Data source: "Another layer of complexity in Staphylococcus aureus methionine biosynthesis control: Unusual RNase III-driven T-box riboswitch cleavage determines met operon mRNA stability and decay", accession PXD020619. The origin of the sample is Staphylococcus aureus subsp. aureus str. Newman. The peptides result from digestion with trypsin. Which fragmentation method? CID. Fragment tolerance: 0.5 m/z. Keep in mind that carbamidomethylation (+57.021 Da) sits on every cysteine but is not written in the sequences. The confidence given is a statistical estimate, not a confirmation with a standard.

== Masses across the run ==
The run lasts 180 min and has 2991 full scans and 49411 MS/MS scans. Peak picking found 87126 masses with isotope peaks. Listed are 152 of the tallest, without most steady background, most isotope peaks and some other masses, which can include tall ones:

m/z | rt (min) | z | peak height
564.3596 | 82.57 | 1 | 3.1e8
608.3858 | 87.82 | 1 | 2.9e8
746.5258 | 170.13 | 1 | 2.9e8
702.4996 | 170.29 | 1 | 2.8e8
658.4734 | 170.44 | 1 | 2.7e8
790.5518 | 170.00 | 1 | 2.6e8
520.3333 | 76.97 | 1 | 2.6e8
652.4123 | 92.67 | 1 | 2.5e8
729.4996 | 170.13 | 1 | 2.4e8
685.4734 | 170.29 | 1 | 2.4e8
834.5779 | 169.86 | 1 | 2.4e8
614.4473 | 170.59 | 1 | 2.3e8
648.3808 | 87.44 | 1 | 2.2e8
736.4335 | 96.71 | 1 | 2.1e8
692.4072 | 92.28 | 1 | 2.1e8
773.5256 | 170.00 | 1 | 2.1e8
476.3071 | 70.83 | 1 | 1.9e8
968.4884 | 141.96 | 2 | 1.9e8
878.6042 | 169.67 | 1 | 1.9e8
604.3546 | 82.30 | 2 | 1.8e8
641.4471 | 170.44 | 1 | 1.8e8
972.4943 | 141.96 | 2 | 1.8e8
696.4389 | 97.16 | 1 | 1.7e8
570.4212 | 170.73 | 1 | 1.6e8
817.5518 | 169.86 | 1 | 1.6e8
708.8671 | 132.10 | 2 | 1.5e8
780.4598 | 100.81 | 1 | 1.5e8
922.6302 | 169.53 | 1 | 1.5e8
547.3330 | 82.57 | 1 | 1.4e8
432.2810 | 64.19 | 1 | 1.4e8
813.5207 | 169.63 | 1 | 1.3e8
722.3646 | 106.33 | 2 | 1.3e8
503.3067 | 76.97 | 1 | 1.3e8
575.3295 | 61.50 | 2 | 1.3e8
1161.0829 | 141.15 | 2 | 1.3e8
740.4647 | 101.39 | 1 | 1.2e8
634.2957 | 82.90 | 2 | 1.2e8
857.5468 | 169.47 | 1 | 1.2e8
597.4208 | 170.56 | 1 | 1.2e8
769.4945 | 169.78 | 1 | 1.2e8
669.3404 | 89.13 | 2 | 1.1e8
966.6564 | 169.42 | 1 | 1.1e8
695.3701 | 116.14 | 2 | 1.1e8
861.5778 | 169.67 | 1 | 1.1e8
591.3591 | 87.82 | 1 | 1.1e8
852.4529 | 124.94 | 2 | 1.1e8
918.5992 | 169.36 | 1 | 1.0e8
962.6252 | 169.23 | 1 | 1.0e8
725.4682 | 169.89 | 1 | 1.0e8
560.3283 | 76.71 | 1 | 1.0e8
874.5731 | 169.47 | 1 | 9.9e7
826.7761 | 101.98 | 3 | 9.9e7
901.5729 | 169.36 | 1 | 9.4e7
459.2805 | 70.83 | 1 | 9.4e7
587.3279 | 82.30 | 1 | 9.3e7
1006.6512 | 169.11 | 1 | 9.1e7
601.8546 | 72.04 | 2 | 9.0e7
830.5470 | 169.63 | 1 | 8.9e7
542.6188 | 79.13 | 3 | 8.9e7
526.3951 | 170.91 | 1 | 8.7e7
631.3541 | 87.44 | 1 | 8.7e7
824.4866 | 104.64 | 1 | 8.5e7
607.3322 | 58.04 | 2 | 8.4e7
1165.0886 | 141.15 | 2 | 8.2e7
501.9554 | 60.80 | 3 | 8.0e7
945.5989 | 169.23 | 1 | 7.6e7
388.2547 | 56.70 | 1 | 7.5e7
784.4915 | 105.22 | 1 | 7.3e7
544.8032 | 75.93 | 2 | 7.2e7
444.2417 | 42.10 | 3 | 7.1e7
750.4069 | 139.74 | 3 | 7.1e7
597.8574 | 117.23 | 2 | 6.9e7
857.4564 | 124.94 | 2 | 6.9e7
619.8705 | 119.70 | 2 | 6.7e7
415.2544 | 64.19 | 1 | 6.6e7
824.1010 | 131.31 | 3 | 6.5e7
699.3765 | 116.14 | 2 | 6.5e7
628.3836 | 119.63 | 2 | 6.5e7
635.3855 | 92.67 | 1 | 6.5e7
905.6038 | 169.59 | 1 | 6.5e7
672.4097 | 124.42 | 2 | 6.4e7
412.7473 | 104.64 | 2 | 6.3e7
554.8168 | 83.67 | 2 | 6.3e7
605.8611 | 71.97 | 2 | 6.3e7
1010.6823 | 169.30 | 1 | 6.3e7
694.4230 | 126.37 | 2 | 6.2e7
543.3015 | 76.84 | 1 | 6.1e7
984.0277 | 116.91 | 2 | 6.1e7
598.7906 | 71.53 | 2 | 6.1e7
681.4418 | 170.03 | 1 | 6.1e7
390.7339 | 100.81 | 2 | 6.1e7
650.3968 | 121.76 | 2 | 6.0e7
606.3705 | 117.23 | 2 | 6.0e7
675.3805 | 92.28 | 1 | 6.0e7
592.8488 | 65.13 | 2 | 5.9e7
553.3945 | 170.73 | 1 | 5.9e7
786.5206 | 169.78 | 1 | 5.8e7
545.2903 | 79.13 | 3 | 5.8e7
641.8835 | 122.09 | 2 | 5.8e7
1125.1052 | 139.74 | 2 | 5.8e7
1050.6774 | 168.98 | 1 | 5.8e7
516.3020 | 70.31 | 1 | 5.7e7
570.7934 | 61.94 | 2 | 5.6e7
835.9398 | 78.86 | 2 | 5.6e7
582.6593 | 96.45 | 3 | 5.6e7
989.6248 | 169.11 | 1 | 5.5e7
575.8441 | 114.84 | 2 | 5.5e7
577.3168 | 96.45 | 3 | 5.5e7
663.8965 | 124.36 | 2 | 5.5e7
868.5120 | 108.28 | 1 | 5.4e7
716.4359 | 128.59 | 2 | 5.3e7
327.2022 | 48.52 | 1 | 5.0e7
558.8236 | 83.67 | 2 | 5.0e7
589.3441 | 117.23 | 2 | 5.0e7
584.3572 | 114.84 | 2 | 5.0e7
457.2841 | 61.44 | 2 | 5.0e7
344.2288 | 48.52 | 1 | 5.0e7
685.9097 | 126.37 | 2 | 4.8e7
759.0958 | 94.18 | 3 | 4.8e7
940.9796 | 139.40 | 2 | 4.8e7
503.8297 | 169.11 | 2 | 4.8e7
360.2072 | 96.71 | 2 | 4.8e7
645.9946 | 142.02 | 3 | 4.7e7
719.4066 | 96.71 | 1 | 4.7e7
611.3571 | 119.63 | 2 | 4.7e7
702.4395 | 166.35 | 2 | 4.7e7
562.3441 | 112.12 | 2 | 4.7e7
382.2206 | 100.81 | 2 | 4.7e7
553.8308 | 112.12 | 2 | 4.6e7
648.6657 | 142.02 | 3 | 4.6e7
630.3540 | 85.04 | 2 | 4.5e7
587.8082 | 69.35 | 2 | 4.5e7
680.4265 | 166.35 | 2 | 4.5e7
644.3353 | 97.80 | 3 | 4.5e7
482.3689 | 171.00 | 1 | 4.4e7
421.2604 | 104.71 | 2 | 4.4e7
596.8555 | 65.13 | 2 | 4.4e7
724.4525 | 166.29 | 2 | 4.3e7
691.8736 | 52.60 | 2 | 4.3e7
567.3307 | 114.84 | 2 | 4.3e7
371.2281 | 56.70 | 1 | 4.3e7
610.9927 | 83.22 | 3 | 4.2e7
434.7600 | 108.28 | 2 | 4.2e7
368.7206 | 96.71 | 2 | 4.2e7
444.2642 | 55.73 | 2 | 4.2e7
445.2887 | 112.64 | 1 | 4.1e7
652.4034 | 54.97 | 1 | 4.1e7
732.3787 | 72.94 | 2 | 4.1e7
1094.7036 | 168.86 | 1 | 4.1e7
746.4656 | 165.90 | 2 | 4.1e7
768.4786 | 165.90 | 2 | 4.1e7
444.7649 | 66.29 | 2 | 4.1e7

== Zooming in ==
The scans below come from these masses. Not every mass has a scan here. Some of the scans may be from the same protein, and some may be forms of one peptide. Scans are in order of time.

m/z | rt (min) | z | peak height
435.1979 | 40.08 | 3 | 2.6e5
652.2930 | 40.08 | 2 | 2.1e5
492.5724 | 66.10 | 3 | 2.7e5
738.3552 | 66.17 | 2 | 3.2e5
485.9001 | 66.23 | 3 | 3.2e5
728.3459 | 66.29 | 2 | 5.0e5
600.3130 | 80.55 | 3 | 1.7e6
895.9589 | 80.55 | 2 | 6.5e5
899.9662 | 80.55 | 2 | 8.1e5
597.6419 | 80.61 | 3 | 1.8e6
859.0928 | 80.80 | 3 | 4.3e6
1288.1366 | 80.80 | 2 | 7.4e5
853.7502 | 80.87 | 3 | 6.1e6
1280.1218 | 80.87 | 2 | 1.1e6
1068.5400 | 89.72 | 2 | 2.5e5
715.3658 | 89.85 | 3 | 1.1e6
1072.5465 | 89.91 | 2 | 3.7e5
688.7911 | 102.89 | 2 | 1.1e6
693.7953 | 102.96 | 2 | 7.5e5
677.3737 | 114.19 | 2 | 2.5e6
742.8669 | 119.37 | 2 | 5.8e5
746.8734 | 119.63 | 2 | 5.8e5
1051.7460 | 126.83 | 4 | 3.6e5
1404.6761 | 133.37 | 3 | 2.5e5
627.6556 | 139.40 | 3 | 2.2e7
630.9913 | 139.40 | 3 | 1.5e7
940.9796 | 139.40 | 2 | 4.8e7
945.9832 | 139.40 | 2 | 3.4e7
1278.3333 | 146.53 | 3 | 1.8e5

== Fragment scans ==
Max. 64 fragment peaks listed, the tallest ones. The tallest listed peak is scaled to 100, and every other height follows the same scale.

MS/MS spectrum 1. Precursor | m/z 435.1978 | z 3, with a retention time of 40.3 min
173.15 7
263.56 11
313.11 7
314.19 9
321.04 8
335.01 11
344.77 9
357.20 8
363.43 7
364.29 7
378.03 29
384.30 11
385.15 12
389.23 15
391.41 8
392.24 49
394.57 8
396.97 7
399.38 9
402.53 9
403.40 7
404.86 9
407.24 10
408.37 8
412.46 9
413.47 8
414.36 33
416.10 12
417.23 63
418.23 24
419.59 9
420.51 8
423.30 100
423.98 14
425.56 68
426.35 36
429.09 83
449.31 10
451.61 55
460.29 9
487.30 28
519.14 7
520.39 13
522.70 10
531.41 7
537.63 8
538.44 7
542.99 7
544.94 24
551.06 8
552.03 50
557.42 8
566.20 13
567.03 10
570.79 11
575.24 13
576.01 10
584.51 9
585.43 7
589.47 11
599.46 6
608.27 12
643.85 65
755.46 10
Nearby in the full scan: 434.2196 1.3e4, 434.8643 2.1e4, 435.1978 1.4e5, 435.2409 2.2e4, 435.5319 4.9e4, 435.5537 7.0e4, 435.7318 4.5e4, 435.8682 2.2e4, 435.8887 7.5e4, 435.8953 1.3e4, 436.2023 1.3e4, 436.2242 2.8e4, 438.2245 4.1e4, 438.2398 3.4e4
Annotation: 313.11 b3-H2O; 385.15 b4-NH3; 389.23 y3; 451.61 y7++; 487.30 y8++; 544.94 y9++; 575.24 b10++; 755.46 y6
Best match: QSDAFNDHFSK(+8.01)
Confidence: confident
Close rivals: none close
Source protein: Signal transduction protein TRAP (traP, Q7A2Q4)

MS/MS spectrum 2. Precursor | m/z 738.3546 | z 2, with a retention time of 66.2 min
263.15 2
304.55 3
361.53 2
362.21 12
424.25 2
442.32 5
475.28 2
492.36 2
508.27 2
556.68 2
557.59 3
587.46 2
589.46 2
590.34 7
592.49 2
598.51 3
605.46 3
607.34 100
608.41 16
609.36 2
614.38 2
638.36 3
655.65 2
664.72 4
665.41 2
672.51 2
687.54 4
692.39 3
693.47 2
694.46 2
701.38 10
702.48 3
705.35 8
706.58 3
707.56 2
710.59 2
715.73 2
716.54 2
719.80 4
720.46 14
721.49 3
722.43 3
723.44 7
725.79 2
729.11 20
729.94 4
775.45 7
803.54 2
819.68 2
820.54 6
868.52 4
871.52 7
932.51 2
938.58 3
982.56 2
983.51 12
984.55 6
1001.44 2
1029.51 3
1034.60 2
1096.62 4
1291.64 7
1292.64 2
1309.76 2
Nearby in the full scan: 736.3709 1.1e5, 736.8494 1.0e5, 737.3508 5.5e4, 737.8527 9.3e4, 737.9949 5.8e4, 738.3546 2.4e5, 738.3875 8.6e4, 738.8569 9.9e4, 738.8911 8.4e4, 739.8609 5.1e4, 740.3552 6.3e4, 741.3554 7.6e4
Annotation: 263.15 b2; 362.21 b3; 424.25 y3-H2O; 442.32 y3; 475.28 b4; 590.34 y4-H2O; 607.34 y9++; 608.41 y4; 609.36 y4 iso1; 638.36 b5; 705.35 y5-H2O; 723.44 y5; 729.11 parent-H2O++; 820.54 y6-H2O; 868.52 b7; 983.51 y7-H2O; 1001.44 y7; 1034.60 b8; 1096.62 y8-H2O; 1291.64 b10; 1292.64 b10 iso1
Best match: FDVLYDDR(+10.01)QER(+10.01)
Confidence: confident
Close rivals: none close
Source protein: Proline--tRNA ligase (proS, A6QGG3)

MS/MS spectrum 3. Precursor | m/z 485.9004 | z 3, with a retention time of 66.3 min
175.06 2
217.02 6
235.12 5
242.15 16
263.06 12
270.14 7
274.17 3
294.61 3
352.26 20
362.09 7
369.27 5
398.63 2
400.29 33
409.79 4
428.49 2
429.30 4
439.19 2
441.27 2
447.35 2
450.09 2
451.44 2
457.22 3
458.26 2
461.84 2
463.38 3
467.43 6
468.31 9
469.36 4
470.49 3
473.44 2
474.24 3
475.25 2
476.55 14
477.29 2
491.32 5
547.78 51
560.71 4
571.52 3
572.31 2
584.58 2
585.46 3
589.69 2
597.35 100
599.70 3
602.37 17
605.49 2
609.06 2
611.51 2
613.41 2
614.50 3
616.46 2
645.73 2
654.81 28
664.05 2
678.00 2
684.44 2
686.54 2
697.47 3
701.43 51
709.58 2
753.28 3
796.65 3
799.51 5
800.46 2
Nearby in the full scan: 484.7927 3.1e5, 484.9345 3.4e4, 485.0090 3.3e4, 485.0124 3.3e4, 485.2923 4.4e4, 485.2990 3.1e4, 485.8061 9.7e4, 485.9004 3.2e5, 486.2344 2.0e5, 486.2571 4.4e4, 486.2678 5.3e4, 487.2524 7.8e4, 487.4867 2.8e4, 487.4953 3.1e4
Compared with scan 2, this peptide measures about 20.02 Da lighter. The peaks in common include scan 2's b2 and b3. Moved by the same mass, divided by the ion's charge: that scan's y9++ to 597.35.
Annotation: 263.06 b2; 352.26 y5++; 362.09 b3; 409.79 y6++; 457.22 b4-H2O; 491.32 y7++; 547.78 y8++; 597.35 y9++; 654.81 y10++; 753.28 b6
Best match: FDVLYDDRQER
Confidence: confident
Close rivals: none close
Source protein: Proline--tRNA ligase (proS, A6QGG3)

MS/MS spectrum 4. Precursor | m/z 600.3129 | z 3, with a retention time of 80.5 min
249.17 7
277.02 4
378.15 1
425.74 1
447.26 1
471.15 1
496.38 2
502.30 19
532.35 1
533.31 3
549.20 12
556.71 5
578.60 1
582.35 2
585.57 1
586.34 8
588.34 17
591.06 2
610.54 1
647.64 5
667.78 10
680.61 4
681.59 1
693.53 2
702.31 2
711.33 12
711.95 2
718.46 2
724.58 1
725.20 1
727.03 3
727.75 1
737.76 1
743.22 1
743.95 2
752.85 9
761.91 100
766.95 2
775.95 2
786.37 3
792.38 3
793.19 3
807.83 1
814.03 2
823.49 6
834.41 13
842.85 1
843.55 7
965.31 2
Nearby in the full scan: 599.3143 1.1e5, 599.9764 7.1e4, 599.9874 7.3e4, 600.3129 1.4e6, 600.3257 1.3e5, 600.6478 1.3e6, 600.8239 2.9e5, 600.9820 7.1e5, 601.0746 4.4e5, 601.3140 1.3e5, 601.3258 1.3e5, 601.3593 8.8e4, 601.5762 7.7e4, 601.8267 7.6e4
Annotation: 249.17 a2; 277.02 b2; 502.30 y13-H2O+++; 533.31 y4; 549.20 y9-NH3++ or y9-H2O++; 586.34 y10++; 667.78 y11++; 711.33 y12++; 752.85 y13-H2O++; 761.91 y13++; 786.37 b7; 834.41 y14-H2O++; 843.55 y14++
Best match: LYTSYGTYGFLHQIK(+8.01)
Confidence: confident
Close rivals: none close
Source protein: Signal transduction protein TRAP (traP, Q7A2Q4)

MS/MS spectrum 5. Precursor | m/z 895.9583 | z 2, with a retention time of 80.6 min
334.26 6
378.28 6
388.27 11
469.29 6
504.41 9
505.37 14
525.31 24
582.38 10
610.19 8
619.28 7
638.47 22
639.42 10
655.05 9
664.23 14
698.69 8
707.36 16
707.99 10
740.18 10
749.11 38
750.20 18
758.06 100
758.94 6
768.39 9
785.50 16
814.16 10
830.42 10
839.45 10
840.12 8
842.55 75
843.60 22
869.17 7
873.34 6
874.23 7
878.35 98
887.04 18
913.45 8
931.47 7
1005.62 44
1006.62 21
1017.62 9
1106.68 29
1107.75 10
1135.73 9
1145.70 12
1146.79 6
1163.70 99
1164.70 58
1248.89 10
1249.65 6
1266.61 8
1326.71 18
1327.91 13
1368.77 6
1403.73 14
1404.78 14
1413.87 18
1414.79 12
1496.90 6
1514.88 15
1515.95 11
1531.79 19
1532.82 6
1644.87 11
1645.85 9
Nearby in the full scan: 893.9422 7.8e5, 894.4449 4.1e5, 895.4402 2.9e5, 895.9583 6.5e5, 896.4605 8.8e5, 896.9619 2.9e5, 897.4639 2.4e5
Against scan 4, the neutral mass is about 8.01 Da lighter. Shifted by that mass, divided by the ion's charge: that scan's y4 to 525.31, y10++ to 582.38, y11++ to 664.23, y12++ to 707.36, y13++ to 758.06.
Annotation: 378.28 b3; 388.27 y3; 525.31 y4; 582.38 y10++; 638.47 y5; 639.42 y5 iso1; 655.05 y11-H2O++; 664.23 y11++; 707.36 y12++; 749.11 y13-H2O++; 758.06 y13++; 768.39 b7-H2O; 785.50 y6; 839.45 y14++; 842.55 y7; 843.60 y7 iso1; 887.04 parent-H2O++; 931.47 b8-H2O; 1005.62 y8; 1006.62 y8 iso1; 1106.68 y9; 1107.75 y9 iso1; 1145.70 y10-H2O; 1146.79 y10-H2O iso1; 1163.70 y10; 1164.70 y10 iso1; 1266.61 b11; 1326.71 y11; 1403.73 b12; 1404.78 b12 iso1; 1413.87 y12; 1414.79 y12 iso1; 1496.90 y13-H2O; 1514.88 y13; 1515.95 y13 iso1; 1531.79 b13; 1532.82 b13 iso1; 1644.87 b14; 1645.85 b14 iso1
Best match: LYTSYGTYGFLHQIK
Confidence: confident
Close rivals: none close
Source protein: Signal transduction protein TRAP (traP, Q7A2Q4)

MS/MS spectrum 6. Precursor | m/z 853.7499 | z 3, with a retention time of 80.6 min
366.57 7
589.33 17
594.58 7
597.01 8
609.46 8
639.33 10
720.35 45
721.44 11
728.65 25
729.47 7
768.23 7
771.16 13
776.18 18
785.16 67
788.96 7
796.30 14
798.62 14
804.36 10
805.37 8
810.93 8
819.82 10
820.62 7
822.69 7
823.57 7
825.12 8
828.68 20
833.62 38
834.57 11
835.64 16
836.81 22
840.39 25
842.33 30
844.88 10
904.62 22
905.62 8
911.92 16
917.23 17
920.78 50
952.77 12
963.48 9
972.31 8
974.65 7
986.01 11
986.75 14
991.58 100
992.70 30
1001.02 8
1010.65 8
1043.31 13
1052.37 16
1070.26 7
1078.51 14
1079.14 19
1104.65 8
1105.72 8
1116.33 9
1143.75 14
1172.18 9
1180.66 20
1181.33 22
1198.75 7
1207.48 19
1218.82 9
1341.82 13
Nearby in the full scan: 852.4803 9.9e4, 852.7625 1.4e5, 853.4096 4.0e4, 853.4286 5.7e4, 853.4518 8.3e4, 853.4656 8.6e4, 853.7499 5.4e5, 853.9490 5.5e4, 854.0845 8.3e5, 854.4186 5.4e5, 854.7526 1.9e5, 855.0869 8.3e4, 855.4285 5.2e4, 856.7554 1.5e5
Annotation: 589.33 y5; 639.33 b6-NH3; 720.35 y6; 721.44 y6 iso1; 728.65 b13++; 776.18 b14-H2O++; 785.16 b14++; 796.30 y14++; 828.68 b15++; 833.62 y7; 834.57 y7 iso1; 840.39 b8; 904.62 y8; 905.62 y8 iso1; 917.23 y16++; 920.78 b17++; 952.77 y17++; 974.65 y9-NH3; 986.01 b18++; 991.58 y9; 992.70 y9 iso1; 1043.31 b19++ or y19-H2O++; 1052.37 y19++; 1078.51 b20++; 1104.65 y10; 1116.33 y20++; 1180.66 y21++; 1207.48 b22++; 1218.82 y11; 1341.82 b12
Best match: AQEQAQAIEKDENISALMNAEQK
Confidence: confident
Close rivals: none close
Source protein: UPF0342 protein NWMN_1737 (NWMN_1737, A6QI27)

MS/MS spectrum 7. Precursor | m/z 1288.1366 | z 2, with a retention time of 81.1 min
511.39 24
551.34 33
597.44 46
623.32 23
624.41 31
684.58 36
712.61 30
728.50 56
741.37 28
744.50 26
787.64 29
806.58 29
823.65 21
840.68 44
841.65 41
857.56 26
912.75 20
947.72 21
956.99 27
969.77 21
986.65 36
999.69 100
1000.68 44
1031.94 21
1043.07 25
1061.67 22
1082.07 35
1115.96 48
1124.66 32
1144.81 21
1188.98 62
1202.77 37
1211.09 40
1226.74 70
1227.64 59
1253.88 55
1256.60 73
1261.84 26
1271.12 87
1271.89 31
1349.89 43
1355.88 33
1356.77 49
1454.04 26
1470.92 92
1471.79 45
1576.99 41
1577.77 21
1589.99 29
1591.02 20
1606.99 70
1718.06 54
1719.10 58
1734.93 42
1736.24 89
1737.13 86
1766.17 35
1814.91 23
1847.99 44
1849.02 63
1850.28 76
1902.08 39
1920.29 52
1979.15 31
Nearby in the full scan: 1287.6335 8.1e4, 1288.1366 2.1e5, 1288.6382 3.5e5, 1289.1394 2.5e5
Annotation: 511.39 b5-NH3; 597.44 y5; 728.50 y6; 823.65 b8-NH3 or y7-H2O; 840.68 b8; 912.75 y8; 969.77 b9; 999.69 y9; 1000.68 y9 iso1; 1188.98 y21++; 1226.74 y11; 1227.64 y11 iso1; 1349.89 b12; 1355.88 y12; 1470.92 y13; 1471.79 y13 iso1; 1576.99 b14; 1589.99 y14-NH3; 1591.02 y14-NH3 iso1; 1606.99 y14; 1734.93 b16; 1736.24 y15; 1737.13 y15 iso1; 1847.99 b17; 1849.02 y16; 1920.29 y17; 1979.15 b18
Best match: AQEQAQAIEK(+8.01)DENISALMNAEQK(+8.01)
Confidence: confident
Close rivals: none close
Source protein: UPF0342 protein NWMN_1737 (NWMN_1737, A6QI27)

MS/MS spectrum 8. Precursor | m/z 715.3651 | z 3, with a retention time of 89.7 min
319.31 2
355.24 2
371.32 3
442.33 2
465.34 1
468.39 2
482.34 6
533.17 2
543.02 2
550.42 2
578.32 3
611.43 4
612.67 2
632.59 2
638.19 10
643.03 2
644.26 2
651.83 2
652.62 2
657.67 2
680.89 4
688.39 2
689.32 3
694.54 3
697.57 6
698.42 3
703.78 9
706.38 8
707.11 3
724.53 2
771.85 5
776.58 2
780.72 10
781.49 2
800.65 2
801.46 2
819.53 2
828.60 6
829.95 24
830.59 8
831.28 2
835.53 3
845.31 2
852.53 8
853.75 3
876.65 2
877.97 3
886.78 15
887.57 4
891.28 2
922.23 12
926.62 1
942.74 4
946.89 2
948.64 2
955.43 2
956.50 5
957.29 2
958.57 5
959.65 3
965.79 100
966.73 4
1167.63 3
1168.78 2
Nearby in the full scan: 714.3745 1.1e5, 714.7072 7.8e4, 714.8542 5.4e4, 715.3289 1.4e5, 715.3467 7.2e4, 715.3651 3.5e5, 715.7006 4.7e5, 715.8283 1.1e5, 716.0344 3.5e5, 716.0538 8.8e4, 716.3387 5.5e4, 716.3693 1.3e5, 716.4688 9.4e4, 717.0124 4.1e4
Annotation: 638.19 y17-H2O+++; 780.72 y13++; 829.95 y14++; 886.78 y15++; 922.23 y16++; 956.50 b9; 965.79 y17++
Best match: TLSAIVEQNHDDNGIVWPK(+8.01)
Confidence: confident
Close rivals: none close
Source protein: Proline--tRNA ligase (proS, A6QGG3)

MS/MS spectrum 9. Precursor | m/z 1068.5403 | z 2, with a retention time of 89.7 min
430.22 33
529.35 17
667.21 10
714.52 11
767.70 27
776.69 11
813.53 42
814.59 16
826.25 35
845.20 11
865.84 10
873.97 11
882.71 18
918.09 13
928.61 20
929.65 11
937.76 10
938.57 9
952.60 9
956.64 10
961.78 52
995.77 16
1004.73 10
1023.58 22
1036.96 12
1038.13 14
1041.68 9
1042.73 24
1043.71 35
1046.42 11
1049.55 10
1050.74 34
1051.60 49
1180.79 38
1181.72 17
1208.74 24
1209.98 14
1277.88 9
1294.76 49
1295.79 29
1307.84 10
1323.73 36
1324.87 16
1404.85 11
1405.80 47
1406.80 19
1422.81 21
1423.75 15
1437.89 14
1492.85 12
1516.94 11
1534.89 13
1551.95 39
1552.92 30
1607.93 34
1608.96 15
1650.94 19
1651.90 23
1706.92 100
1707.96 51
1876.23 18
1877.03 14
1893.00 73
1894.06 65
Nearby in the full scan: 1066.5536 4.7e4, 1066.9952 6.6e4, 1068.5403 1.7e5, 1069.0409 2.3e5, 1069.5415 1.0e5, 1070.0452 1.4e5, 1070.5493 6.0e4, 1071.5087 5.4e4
Relative to scan 8, this peptide measures about 8.01 Da lighter. Recurring here: that scan's b9. Shifted by that mass, divided by the ion's charge: scan 8's y13++ to 776.69, y14++ to 826.25, y15++ to 882.71, y16++ to 918.09, y17++ to 961.78.
Annotation: 430.22 y3; 529.35 y4; 714.52 b7; 776.69 y13++; 813.53 y7; 826.25 y14++; 882.71 y15++; 918.09 y16++; 928.61 y8; 929.65 y8 iso1; 952.60 y17-H2O++; 956.64 b9; 961.78 y17++; 995.77 b18++; 1043.71 y9; 1180.79 y10; 1181.72 y10 iso1; 1208.74 b11; 1294.76 y11; 1295.79 y11 iso1; 1323.73 b12; 1324.87 b12 iso1; 1404.85 y12-H2O; 1405.80 y12-NH3; 1406.80 y12-NH3 iso1; 1422.81 y12; 1423.75 y12 iso1; 1437.89 b13; 1534.89 y13-NH3; 1551.95 y13; 1552.92 y13 iso1; 1607.93 b15; 1608.96 b15 iso1; 1650.94 y14; 1651.90 y14 iso1; 1706.92 b16; 1707.96 b16 iso1; 1893.00 b17; 1894.06 b17 iso1
Best match: TLSAIVEQNHDDNGIVWPK
Confidence: confident
Close rivals: none close
Source protein: Proline--tRNA ligase (proS, A6QGG3)

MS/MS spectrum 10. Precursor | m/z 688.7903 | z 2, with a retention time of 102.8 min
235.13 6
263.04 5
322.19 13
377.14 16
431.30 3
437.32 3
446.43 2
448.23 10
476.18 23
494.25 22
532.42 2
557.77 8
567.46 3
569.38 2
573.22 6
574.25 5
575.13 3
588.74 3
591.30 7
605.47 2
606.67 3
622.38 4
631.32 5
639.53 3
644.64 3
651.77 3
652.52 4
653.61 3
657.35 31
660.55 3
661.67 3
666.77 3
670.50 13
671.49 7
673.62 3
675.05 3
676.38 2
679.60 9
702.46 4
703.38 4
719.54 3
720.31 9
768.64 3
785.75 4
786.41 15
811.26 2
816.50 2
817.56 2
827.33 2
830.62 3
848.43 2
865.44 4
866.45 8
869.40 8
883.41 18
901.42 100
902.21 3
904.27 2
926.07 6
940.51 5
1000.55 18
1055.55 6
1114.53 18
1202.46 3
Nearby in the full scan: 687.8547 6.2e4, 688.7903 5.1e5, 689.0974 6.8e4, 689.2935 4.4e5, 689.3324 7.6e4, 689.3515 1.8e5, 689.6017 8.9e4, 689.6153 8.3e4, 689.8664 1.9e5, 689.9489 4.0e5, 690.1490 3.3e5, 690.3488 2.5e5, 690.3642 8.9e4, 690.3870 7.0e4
Annotation: 235.13 a2; 322.19 y2; 377.14 b3; 437.32 y3; 448.23 a4; 476.18 b4; 494.25 y4; 557.77 y9++; 573.22 b5-H2O; 591.30 b5; 631.32 y10++; 657.35 y5; 679.60 parent-H2O++; 720.31 b6; 786.41 y6; 865.44 b7-H2O; 866.45 b7-NH3; 883.41 b7; 901.42 y7; 940.51 b8; 1000.55 y8; 1055.55 b9; 1114.53 y9; 1202.46 b10
Best match: DFNVDEYGDFR
Confidence: confident
Close rivals: none close
Source protein: Proline--tRNA ligase (proS, A6QGG3)

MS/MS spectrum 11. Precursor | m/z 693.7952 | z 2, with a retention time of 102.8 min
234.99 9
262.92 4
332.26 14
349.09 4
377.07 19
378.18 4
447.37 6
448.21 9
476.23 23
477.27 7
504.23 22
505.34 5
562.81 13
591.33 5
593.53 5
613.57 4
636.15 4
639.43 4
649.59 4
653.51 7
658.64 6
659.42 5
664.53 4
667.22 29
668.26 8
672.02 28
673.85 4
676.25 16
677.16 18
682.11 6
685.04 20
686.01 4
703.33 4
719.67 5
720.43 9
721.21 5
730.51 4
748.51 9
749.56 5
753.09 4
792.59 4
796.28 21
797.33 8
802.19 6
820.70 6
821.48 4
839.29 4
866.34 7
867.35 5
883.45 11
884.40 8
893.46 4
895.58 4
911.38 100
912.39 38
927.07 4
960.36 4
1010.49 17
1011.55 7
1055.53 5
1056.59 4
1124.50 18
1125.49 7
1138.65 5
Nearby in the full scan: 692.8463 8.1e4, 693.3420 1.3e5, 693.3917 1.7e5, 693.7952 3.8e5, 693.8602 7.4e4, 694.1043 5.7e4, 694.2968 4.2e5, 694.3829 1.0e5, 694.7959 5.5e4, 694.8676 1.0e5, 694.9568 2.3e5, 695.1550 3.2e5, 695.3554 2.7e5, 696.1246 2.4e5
Compared with scan 10, the neutral mass is about 10.01 Da heavier. Shared peaks include that scan's b3, b4, b5, b6, b7 and b9. Shifted by that mass: that scan's y2 to 332.26, y4 to 504.23, y5 to 667.22, y6 to 796.28, y7 to 911.38.
Annotation: 234.99 a2; 332.26 y2; 349.09 a3; 377.07 b3; 378.18 b3 iso1; 448.21 a4; 476.23 b4; 477.27 b4 iso1; 504.23 y4; 505.34 y4 iso1; 562.81 y9++; 591.33 b5; 667.22 y5; 668.26 y5 iso1; 685.04 parent-H2O++; 703.33 b6-NH3; 720.43 b6; 796.28 y6; 797.33 y6 iso1; 866.34 b7-NH3; 867.35 b7-NH3 iso1; 883.45 b7; 893.46 y7-H2O; 911.38 y7; 912.39 y7 iso1; 1010.49 y8; 1011.55 y8 iso1; 1055.53 b9; 1056.59 b9 iso1; 1124.50 y9; 1125.49 y9 iso1
Best match: DFNVDEYGDFR(+10.01)
Confidence: confident
Close rivals: none close
Source protein: Proline--tRNA ligase (proS, A6QGG3)

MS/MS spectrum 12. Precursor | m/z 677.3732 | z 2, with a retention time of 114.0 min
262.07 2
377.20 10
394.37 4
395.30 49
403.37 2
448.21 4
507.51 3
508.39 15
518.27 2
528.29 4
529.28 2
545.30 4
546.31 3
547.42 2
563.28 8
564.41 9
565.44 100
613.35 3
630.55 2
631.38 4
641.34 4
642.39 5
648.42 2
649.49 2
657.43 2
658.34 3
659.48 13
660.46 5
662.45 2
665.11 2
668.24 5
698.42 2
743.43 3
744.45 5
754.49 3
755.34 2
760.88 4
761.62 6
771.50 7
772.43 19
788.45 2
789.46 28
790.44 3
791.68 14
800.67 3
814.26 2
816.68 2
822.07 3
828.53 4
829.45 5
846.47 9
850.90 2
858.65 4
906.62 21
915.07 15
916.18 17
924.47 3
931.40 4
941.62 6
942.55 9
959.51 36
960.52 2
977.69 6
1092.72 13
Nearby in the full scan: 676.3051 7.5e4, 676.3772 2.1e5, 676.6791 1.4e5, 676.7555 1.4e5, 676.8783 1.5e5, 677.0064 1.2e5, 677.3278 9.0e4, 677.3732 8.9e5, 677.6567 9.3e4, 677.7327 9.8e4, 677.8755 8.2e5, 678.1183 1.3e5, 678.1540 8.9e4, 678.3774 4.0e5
Annotation: 377.20 b3; 395.30 y3; 448.21 b4; 508.39 y4; 545.30 b5-H2O; 563.28 b5; 565.44 y5; 658.34 b6-H2O; 659.48 b6-NH3; 660.46 b6-NH3 iso1; 771.50 b7-H2O; 772.43 b7-NH3; 789.46 b7; 790.44 b7 iso1; 791.68 y7; 828.53 b8-H2O; 829.45 b8-NH3; 846.47 b8; 906.62 y8; 941.62 b9-H2O; 942.55 b9-NH3; 959.51 b9; 960.52 b9 iso1; 977.69 y9; 1092.72 y10
Best match: FNDADLIGLPLR(+10.01)
Confidence: confident
Close rivals: none close
Source protein: Proline--tRNA ligase (proS, A6QGG3)

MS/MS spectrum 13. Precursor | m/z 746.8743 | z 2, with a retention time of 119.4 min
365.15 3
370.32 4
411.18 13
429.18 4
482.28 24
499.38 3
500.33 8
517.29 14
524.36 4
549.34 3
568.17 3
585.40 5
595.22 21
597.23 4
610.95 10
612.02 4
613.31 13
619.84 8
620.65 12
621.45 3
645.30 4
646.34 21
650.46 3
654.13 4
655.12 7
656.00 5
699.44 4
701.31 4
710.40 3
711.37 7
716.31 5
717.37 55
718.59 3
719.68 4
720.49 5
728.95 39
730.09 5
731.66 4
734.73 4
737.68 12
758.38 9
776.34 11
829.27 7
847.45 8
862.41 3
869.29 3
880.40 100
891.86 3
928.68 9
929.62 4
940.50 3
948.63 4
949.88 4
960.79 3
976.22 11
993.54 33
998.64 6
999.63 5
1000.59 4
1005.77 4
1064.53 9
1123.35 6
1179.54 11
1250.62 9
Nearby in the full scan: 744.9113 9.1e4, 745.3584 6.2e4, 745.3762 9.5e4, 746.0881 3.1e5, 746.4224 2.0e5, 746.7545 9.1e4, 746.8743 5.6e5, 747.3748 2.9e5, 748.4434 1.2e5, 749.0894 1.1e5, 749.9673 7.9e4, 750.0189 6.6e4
Annotation: 370.32 y3; 411.18 b4-H2O; 429.18 b4; 482.28 b5-H2O; 500.33 b5; 517.29 y4; 595.22 b6-H2O; 613.31 b6; 646.34 y5; 699.44 y6-H2O; 717.37 y6; 737.68 parent-H2O++; 758.38 b7-H2O; 776.34 b7; 847.45 b8; 862.41 y7-H2O; 880.40 y7; 993.54 y8; 1064.53 y9; 1179.54 y10; 1250.62 y11
Best match: ELADALYAEFNTK(+8.01)
Confidence: confident
Close rivals: none close
Source protein: Proline--tRNA ligase (proS, A6QGG3)

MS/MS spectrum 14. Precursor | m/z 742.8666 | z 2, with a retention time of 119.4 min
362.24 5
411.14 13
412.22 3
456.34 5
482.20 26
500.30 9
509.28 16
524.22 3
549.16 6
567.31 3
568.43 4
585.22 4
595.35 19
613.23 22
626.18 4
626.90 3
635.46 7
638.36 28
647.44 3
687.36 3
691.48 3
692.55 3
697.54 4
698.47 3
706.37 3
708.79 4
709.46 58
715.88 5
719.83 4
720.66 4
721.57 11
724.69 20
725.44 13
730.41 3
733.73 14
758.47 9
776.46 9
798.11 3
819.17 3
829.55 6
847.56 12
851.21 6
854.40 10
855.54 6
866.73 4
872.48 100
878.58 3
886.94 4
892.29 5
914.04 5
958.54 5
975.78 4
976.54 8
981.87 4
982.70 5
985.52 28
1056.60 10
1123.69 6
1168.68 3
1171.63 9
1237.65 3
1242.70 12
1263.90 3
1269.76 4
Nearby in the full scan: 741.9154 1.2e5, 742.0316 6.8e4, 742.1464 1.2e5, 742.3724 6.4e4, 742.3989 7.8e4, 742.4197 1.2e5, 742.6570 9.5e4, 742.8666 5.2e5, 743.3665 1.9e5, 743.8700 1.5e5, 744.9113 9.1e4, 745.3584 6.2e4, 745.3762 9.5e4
Relative to scan 13, the neutral mass is about 8.02 Da lighter. Recurring here: scan 13's b5, b7 and b8. Moved by the same mass: that scan's y3 to 362.24, y4 to 509.28, y5 to 638.36, y6 to 709.46, y7 to 872.48.
Annotation: 362.24 y3; 411.14 b4-H2O; 482.20 b5-H2O; 500.30 b5; 509.28 y4; 595.35 b6-H2O; 638.36 y5; 691.48 y6-H2O; 709.46 y6; 733.73 parent-H2O++; 758.47 b7-H2O; 776.46 b7; 829.55 b8-H2O; 847.56 b8; 854.40 y7-H2O; 872.48 y7; 958.54 b9-H2O; 976.54 b9; 985.52 y8; 1056.60 y9; 1123.69 b10; 1171.63 y10; 1237.65 b11; 1242.70 y11
Best match: ELADALYAEFNTK
Confidence: confident
Close rivals: none close
Source protein: Proline--tRNA ligase (proS, A6QGG3)

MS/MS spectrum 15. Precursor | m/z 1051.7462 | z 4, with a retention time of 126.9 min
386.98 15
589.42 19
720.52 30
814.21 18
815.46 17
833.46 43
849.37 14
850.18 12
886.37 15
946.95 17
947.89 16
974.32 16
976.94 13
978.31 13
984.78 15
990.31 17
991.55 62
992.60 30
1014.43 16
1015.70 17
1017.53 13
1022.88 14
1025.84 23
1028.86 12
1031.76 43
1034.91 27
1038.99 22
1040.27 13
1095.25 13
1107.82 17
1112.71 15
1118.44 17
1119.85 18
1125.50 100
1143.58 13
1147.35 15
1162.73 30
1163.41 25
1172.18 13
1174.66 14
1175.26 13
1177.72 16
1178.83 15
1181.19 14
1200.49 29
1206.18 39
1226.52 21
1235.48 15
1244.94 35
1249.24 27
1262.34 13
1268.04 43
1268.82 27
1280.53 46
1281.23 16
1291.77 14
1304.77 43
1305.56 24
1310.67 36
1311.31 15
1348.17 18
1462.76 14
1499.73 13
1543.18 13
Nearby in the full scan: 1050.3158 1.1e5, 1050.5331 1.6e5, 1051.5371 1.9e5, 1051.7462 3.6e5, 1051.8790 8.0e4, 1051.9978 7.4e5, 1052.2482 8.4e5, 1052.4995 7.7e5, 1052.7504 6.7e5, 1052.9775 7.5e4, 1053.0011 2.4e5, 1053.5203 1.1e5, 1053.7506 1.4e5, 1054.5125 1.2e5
Against scan 6, the neutral mass is about 1644.73 Da heavier. The peaks in common include that scan's y5, y6, y7 and y9.
Annotation: 589.42 y5; 720.52 y6; 815.46 y7-H2O or b7-NH3; 833.46 y7; 886.37 b8-NH3 or y8-H2O; 991.55 y9; 992.60 y9 iso1; 1014.43 b9-H2O; 1143.58 b10-H2O; 1177.72 b21-H2O++; 1206.18 b32+++; 1244.94 y22++; 1268.04 y34+++ or b34+++; 1280.53 y23++; 1310.67 y35+++ or b35+++; 1462.76 y13; 1499.73 b13-H2O
Best match: QM(+15.99)QGEEIAEEDLQKAQEQAQAIEKDENISALMNAEQK
Confidence: fairly confident
Close rivals: none close
Source protein: UPF0342 protein NWMN_1737 (NWMN_1737, A6QI27)

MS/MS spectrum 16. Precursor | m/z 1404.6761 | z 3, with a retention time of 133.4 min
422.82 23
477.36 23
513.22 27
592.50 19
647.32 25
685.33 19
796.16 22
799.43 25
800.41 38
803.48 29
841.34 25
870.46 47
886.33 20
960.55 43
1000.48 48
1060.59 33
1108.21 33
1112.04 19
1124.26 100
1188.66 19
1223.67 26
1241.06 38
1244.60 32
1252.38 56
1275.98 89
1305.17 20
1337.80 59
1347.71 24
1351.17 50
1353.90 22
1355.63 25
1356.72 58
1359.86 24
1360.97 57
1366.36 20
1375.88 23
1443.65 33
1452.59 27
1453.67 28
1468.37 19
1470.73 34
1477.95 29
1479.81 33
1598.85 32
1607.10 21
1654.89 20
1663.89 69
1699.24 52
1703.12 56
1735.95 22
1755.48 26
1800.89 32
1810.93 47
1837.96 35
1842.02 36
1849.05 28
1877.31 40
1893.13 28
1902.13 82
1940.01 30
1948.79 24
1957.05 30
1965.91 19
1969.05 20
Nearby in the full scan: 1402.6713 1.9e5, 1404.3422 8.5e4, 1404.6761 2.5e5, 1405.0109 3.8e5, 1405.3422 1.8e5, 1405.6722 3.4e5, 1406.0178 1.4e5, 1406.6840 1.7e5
Compared with scan 7, the neutral mass is about 1636.75 Da heavier. Recurring here: scan 7's y12, y13, y15, y16 and y21++.
Annotation: 685.33 b6-H2O; 799.43 b7-NH3; 841.34 y7; 960.55 y17++; 1124.26 y20++; 1188.66 y21++; 1252.38 y22++; 1275.98 y34+++; 1355.63 y12; 1452.59 y13-H2O; 1453.67 y13-NH3; 1470.73 y13; 1598.85 y28++; 1607.10 b28++ or y14; 1699.24 y30++; 1735.95 y15; 1755.48 y31++; 1849.05 y16; 1948.79 b17-NH3; 1965.91 b17
Best match: QMQGEEIAEEDLQK(+8.01)AQEQAQAIEK(+8.01)DENISALMNAEQK(+8.01)
Confidence: fairly confident
Close rivals: none close
Source protein: UPF0342 protein NWMN_1737 (NWMN_1737, A6QI27)

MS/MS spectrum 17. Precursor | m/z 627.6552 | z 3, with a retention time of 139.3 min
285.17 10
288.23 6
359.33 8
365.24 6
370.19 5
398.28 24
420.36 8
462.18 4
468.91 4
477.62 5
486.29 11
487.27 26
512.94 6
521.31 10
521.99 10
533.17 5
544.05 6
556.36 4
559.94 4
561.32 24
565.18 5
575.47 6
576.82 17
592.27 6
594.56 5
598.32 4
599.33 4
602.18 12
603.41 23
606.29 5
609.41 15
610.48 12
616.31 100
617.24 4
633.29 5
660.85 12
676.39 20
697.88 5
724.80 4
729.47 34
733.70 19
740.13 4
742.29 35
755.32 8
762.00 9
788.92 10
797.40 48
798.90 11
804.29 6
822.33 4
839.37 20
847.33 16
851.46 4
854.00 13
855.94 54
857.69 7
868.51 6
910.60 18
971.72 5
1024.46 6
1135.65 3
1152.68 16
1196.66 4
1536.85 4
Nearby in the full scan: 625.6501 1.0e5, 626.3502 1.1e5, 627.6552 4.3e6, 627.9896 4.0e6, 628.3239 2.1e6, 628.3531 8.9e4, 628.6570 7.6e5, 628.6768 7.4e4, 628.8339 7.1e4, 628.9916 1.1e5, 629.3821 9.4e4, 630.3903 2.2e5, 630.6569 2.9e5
Annotation: 285.17 b3; 288.23 y2; 359.33 y3; 365.24 y6++; 398.28 b4; 486.29 y8++; 487.27 y4; 521.99 y9++; 561.32 b5; 576.82 b10++; 598.32 y5-H2O; 603.41 y10++; 616.31 y5; 617.24 y5 iso1; 633.29 b11++; 660.85 y11++; 676.39 b6; 697.88 b12++; 729.47 y6; 742.29 y12++; 762.00 b13++; 797.40 b14++; 798.90 y13++; 822.33 b7-NH3; 839.37 b7; 854.00 b15++; 855.94 y14++; 910.60 b8; 1024.46 b9; 1152.68 b10
Best match: AVNLYDYANQLEQALR
Confidence: confident
Close rivals: none close
Source protein: UPF0342 protein NWMN_1737 (NWMN_1737, A6QI27)

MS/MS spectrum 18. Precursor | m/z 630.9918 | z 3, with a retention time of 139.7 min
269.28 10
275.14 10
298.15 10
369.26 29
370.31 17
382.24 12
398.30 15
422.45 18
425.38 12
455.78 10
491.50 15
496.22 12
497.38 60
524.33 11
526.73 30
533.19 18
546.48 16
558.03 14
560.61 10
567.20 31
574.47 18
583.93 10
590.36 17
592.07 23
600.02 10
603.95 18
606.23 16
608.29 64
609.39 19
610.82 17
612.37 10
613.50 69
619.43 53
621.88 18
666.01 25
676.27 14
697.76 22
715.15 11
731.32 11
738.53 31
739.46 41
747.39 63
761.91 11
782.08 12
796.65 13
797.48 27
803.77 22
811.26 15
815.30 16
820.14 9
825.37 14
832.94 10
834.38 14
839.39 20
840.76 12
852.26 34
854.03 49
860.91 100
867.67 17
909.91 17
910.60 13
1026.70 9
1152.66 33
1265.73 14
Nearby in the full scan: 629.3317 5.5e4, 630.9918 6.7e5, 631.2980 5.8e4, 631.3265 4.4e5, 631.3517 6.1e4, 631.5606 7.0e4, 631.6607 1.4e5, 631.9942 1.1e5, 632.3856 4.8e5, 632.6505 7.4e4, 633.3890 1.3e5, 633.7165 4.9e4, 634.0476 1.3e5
Against scan 17, the neutral mass is about 10.01 Da heavier. Shared peaks include that scan's b4, b6, b7, b10, b12++, b13++, b14++ and b15++. Shifted by that mass, divided by the ion's charge: that scan's y2 to 298.15, y3 to 369.26, y4 to 497.38, y6 to 739.46, y8++ to 491.50.
Annotation: 298.15 y2; 369.26 y3; 398.30 b4; 455.78 b8++; 491.50 y8++; 497.38 y4; 526.73 y9++; 608.29 y10++; 666.01 y11++; 676.27 b6; 697.76 b12++; 738.53 y12-H2O++; 739.46 y6; 747.39 y12++; 761.91 b13++; 797.48 b14++; 839.39 b7; 854.03 b15++; 860.91 y14++; 910.60 y15++; 1152.66 b10; 1265.73 b11
Best match: AVNLYDYANQLEQALR(+10.01)
Confidence: confident
Close rivals: none close
Source protein: UPF0342 protein NWMN_1737 (NWMN_1737, A6QI27)

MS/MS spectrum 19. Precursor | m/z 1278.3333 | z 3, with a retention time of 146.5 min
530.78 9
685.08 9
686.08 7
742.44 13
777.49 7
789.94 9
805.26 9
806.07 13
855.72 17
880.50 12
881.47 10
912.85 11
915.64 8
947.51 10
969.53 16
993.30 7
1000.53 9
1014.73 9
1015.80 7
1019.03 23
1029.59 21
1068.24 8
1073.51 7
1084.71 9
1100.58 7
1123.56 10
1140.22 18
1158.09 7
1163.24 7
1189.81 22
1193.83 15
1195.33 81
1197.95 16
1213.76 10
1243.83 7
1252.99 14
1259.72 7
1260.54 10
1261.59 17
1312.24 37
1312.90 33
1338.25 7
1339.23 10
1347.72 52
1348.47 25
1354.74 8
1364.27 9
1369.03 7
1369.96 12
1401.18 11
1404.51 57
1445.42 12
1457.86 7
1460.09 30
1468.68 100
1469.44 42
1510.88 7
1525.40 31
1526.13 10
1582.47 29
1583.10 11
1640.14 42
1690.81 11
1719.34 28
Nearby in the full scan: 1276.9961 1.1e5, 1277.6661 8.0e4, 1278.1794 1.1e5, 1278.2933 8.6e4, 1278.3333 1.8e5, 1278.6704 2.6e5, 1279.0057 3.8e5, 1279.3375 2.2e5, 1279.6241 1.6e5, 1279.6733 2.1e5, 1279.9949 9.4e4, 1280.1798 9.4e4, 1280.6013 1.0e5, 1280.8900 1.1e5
Annotation: 777.49 y15++; 806.07 y16++; 969.53 y19++; 1261.59 y24++; 1338.25 y26-H2O++; 1347.72 y26++; 1401.18 b27-H2O++; 1468.68 y28++
Best match: SYFGTDNIELATQDEIVNLVGANPGSLGPVIDK(+8.01)EIK(+8.01)
Confidence: fairly confident
Close rivals: none close
Source protein: Proline--tRNA ligase (proS, A6QGG3)

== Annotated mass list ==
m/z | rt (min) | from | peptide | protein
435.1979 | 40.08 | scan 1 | QSDAFNDHFSK(+8.01) | traP
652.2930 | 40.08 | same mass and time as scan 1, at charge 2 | QSDAFNDHFSK(+8.01) | traP
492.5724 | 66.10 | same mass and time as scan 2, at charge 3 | FDVLYDDR(+10.01)QER(+10.01) | proS
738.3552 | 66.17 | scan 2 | FDVLYDDR(+10.01)QER(+10.01) | proS
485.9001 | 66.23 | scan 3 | FDVLYDDRQER | proS
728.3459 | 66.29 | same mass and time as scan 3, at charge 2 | FDVLYDDRQER | proS
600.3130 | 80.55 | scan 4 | LYTSYGTYGFLHQIK(+8.01) | traP
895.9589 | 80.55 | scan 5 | LYTSYGTYGFLHQIK | traP
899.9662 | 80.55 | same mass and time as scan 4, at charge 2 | LYTSYGTYGFLHQIK(+8.01) | traP
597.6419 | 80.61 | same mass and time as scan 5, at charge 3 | LYTSYGTYGFLHQIK | traP
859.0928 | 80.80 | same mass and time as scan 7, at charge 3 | AQEQAQAIEK(+8.01)DENISALMNAEQK(+8.01) | NWMN_1737
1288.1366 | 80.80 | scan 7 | AQEQAQAIEK(+8.01)DENISALMNAEQK(+8.01) | NWMN_1737
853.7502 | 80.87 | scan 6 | AQEQAQAIEKDENISALMNAEQK | NWMN_1737
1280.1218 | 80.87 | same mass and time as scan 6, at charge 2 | AQEQAQAIEKDENISALMNAEQK | NWMN_1737
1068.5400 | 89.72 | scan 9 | TLSAIVEQNHDDNGIVWPK | proS
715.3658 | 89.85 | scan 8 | TLSAIVEQNHDDNGIVWPK(+8.01) | proS
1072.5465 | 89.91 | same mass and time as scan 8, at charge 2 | TLSAIVEQNHDDNGIVWPK(+8.01) | proS
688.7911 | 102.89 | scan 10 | DFNVDEYGDFR | proS
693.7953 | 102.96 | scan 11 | DFNVDEYGDFR(+10.01) | proS
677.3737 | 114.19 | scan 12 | FNDADLIGLPLR(+10.01) | proS
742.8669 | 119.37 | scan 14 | ELADALYAEFNTK | proS
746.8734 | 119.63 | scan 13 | ELADALYAEFNTK(+8.01) | proS
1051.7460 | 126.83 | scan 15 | QM(+15.99)QGEEIAEEDLQKAQEQAQAIEKDENISALMNAEQK | NWMN_1737
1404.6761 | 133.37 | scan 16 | QMQGEEIAEEDLQK(+8.01)AQEQAQAIEK(+8.01)DENISALMNAEQK(+8.01) | NWMN_1737
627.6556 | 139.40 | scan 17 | AVNLYDYANQLEQALR | NWMN_1737
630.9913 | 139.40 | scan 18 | AVNLYDYANQLEQALR(+10.01) | NWMN_1737
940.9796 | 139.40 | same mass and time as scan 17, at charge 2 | AVNLYDYANQLEQALR | NWMN_1737
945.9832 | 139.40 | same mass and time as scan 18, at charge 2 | AVNLYDYANQLEQALR(+10.01) | NWMN_1737
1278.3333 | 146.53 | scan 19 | SYFGTDNIELATQDEIVNLVGANPGSLGPVIDK(+8.01)EIK(+8.01) | proS

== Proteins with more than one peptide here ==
- Scans 1, 4 and 5: 2 peptides of Signal transduction protein TRAP (traP, Q7A2Q4). These scans cover residues 4-18 and 131-141 of its 167 residues.
- Scans 2, 3, 8, 9, 10, 11, 12, 13, 14 and 19: 6 peptides of Proline--tRNA ligase (proS, A6QGG3). These scans cover residues 307-342, 374-384, 447-465, 486-509 and 514-525 of its 567 residues.
- Scans 6, 7, 15, 16, 17 and 18: 3 peptides of UPF0342 protein NWMN_1737 (NWMN_1737, A6QI27). These scans cover residues 2-17 and 56-92 of its 114 residues.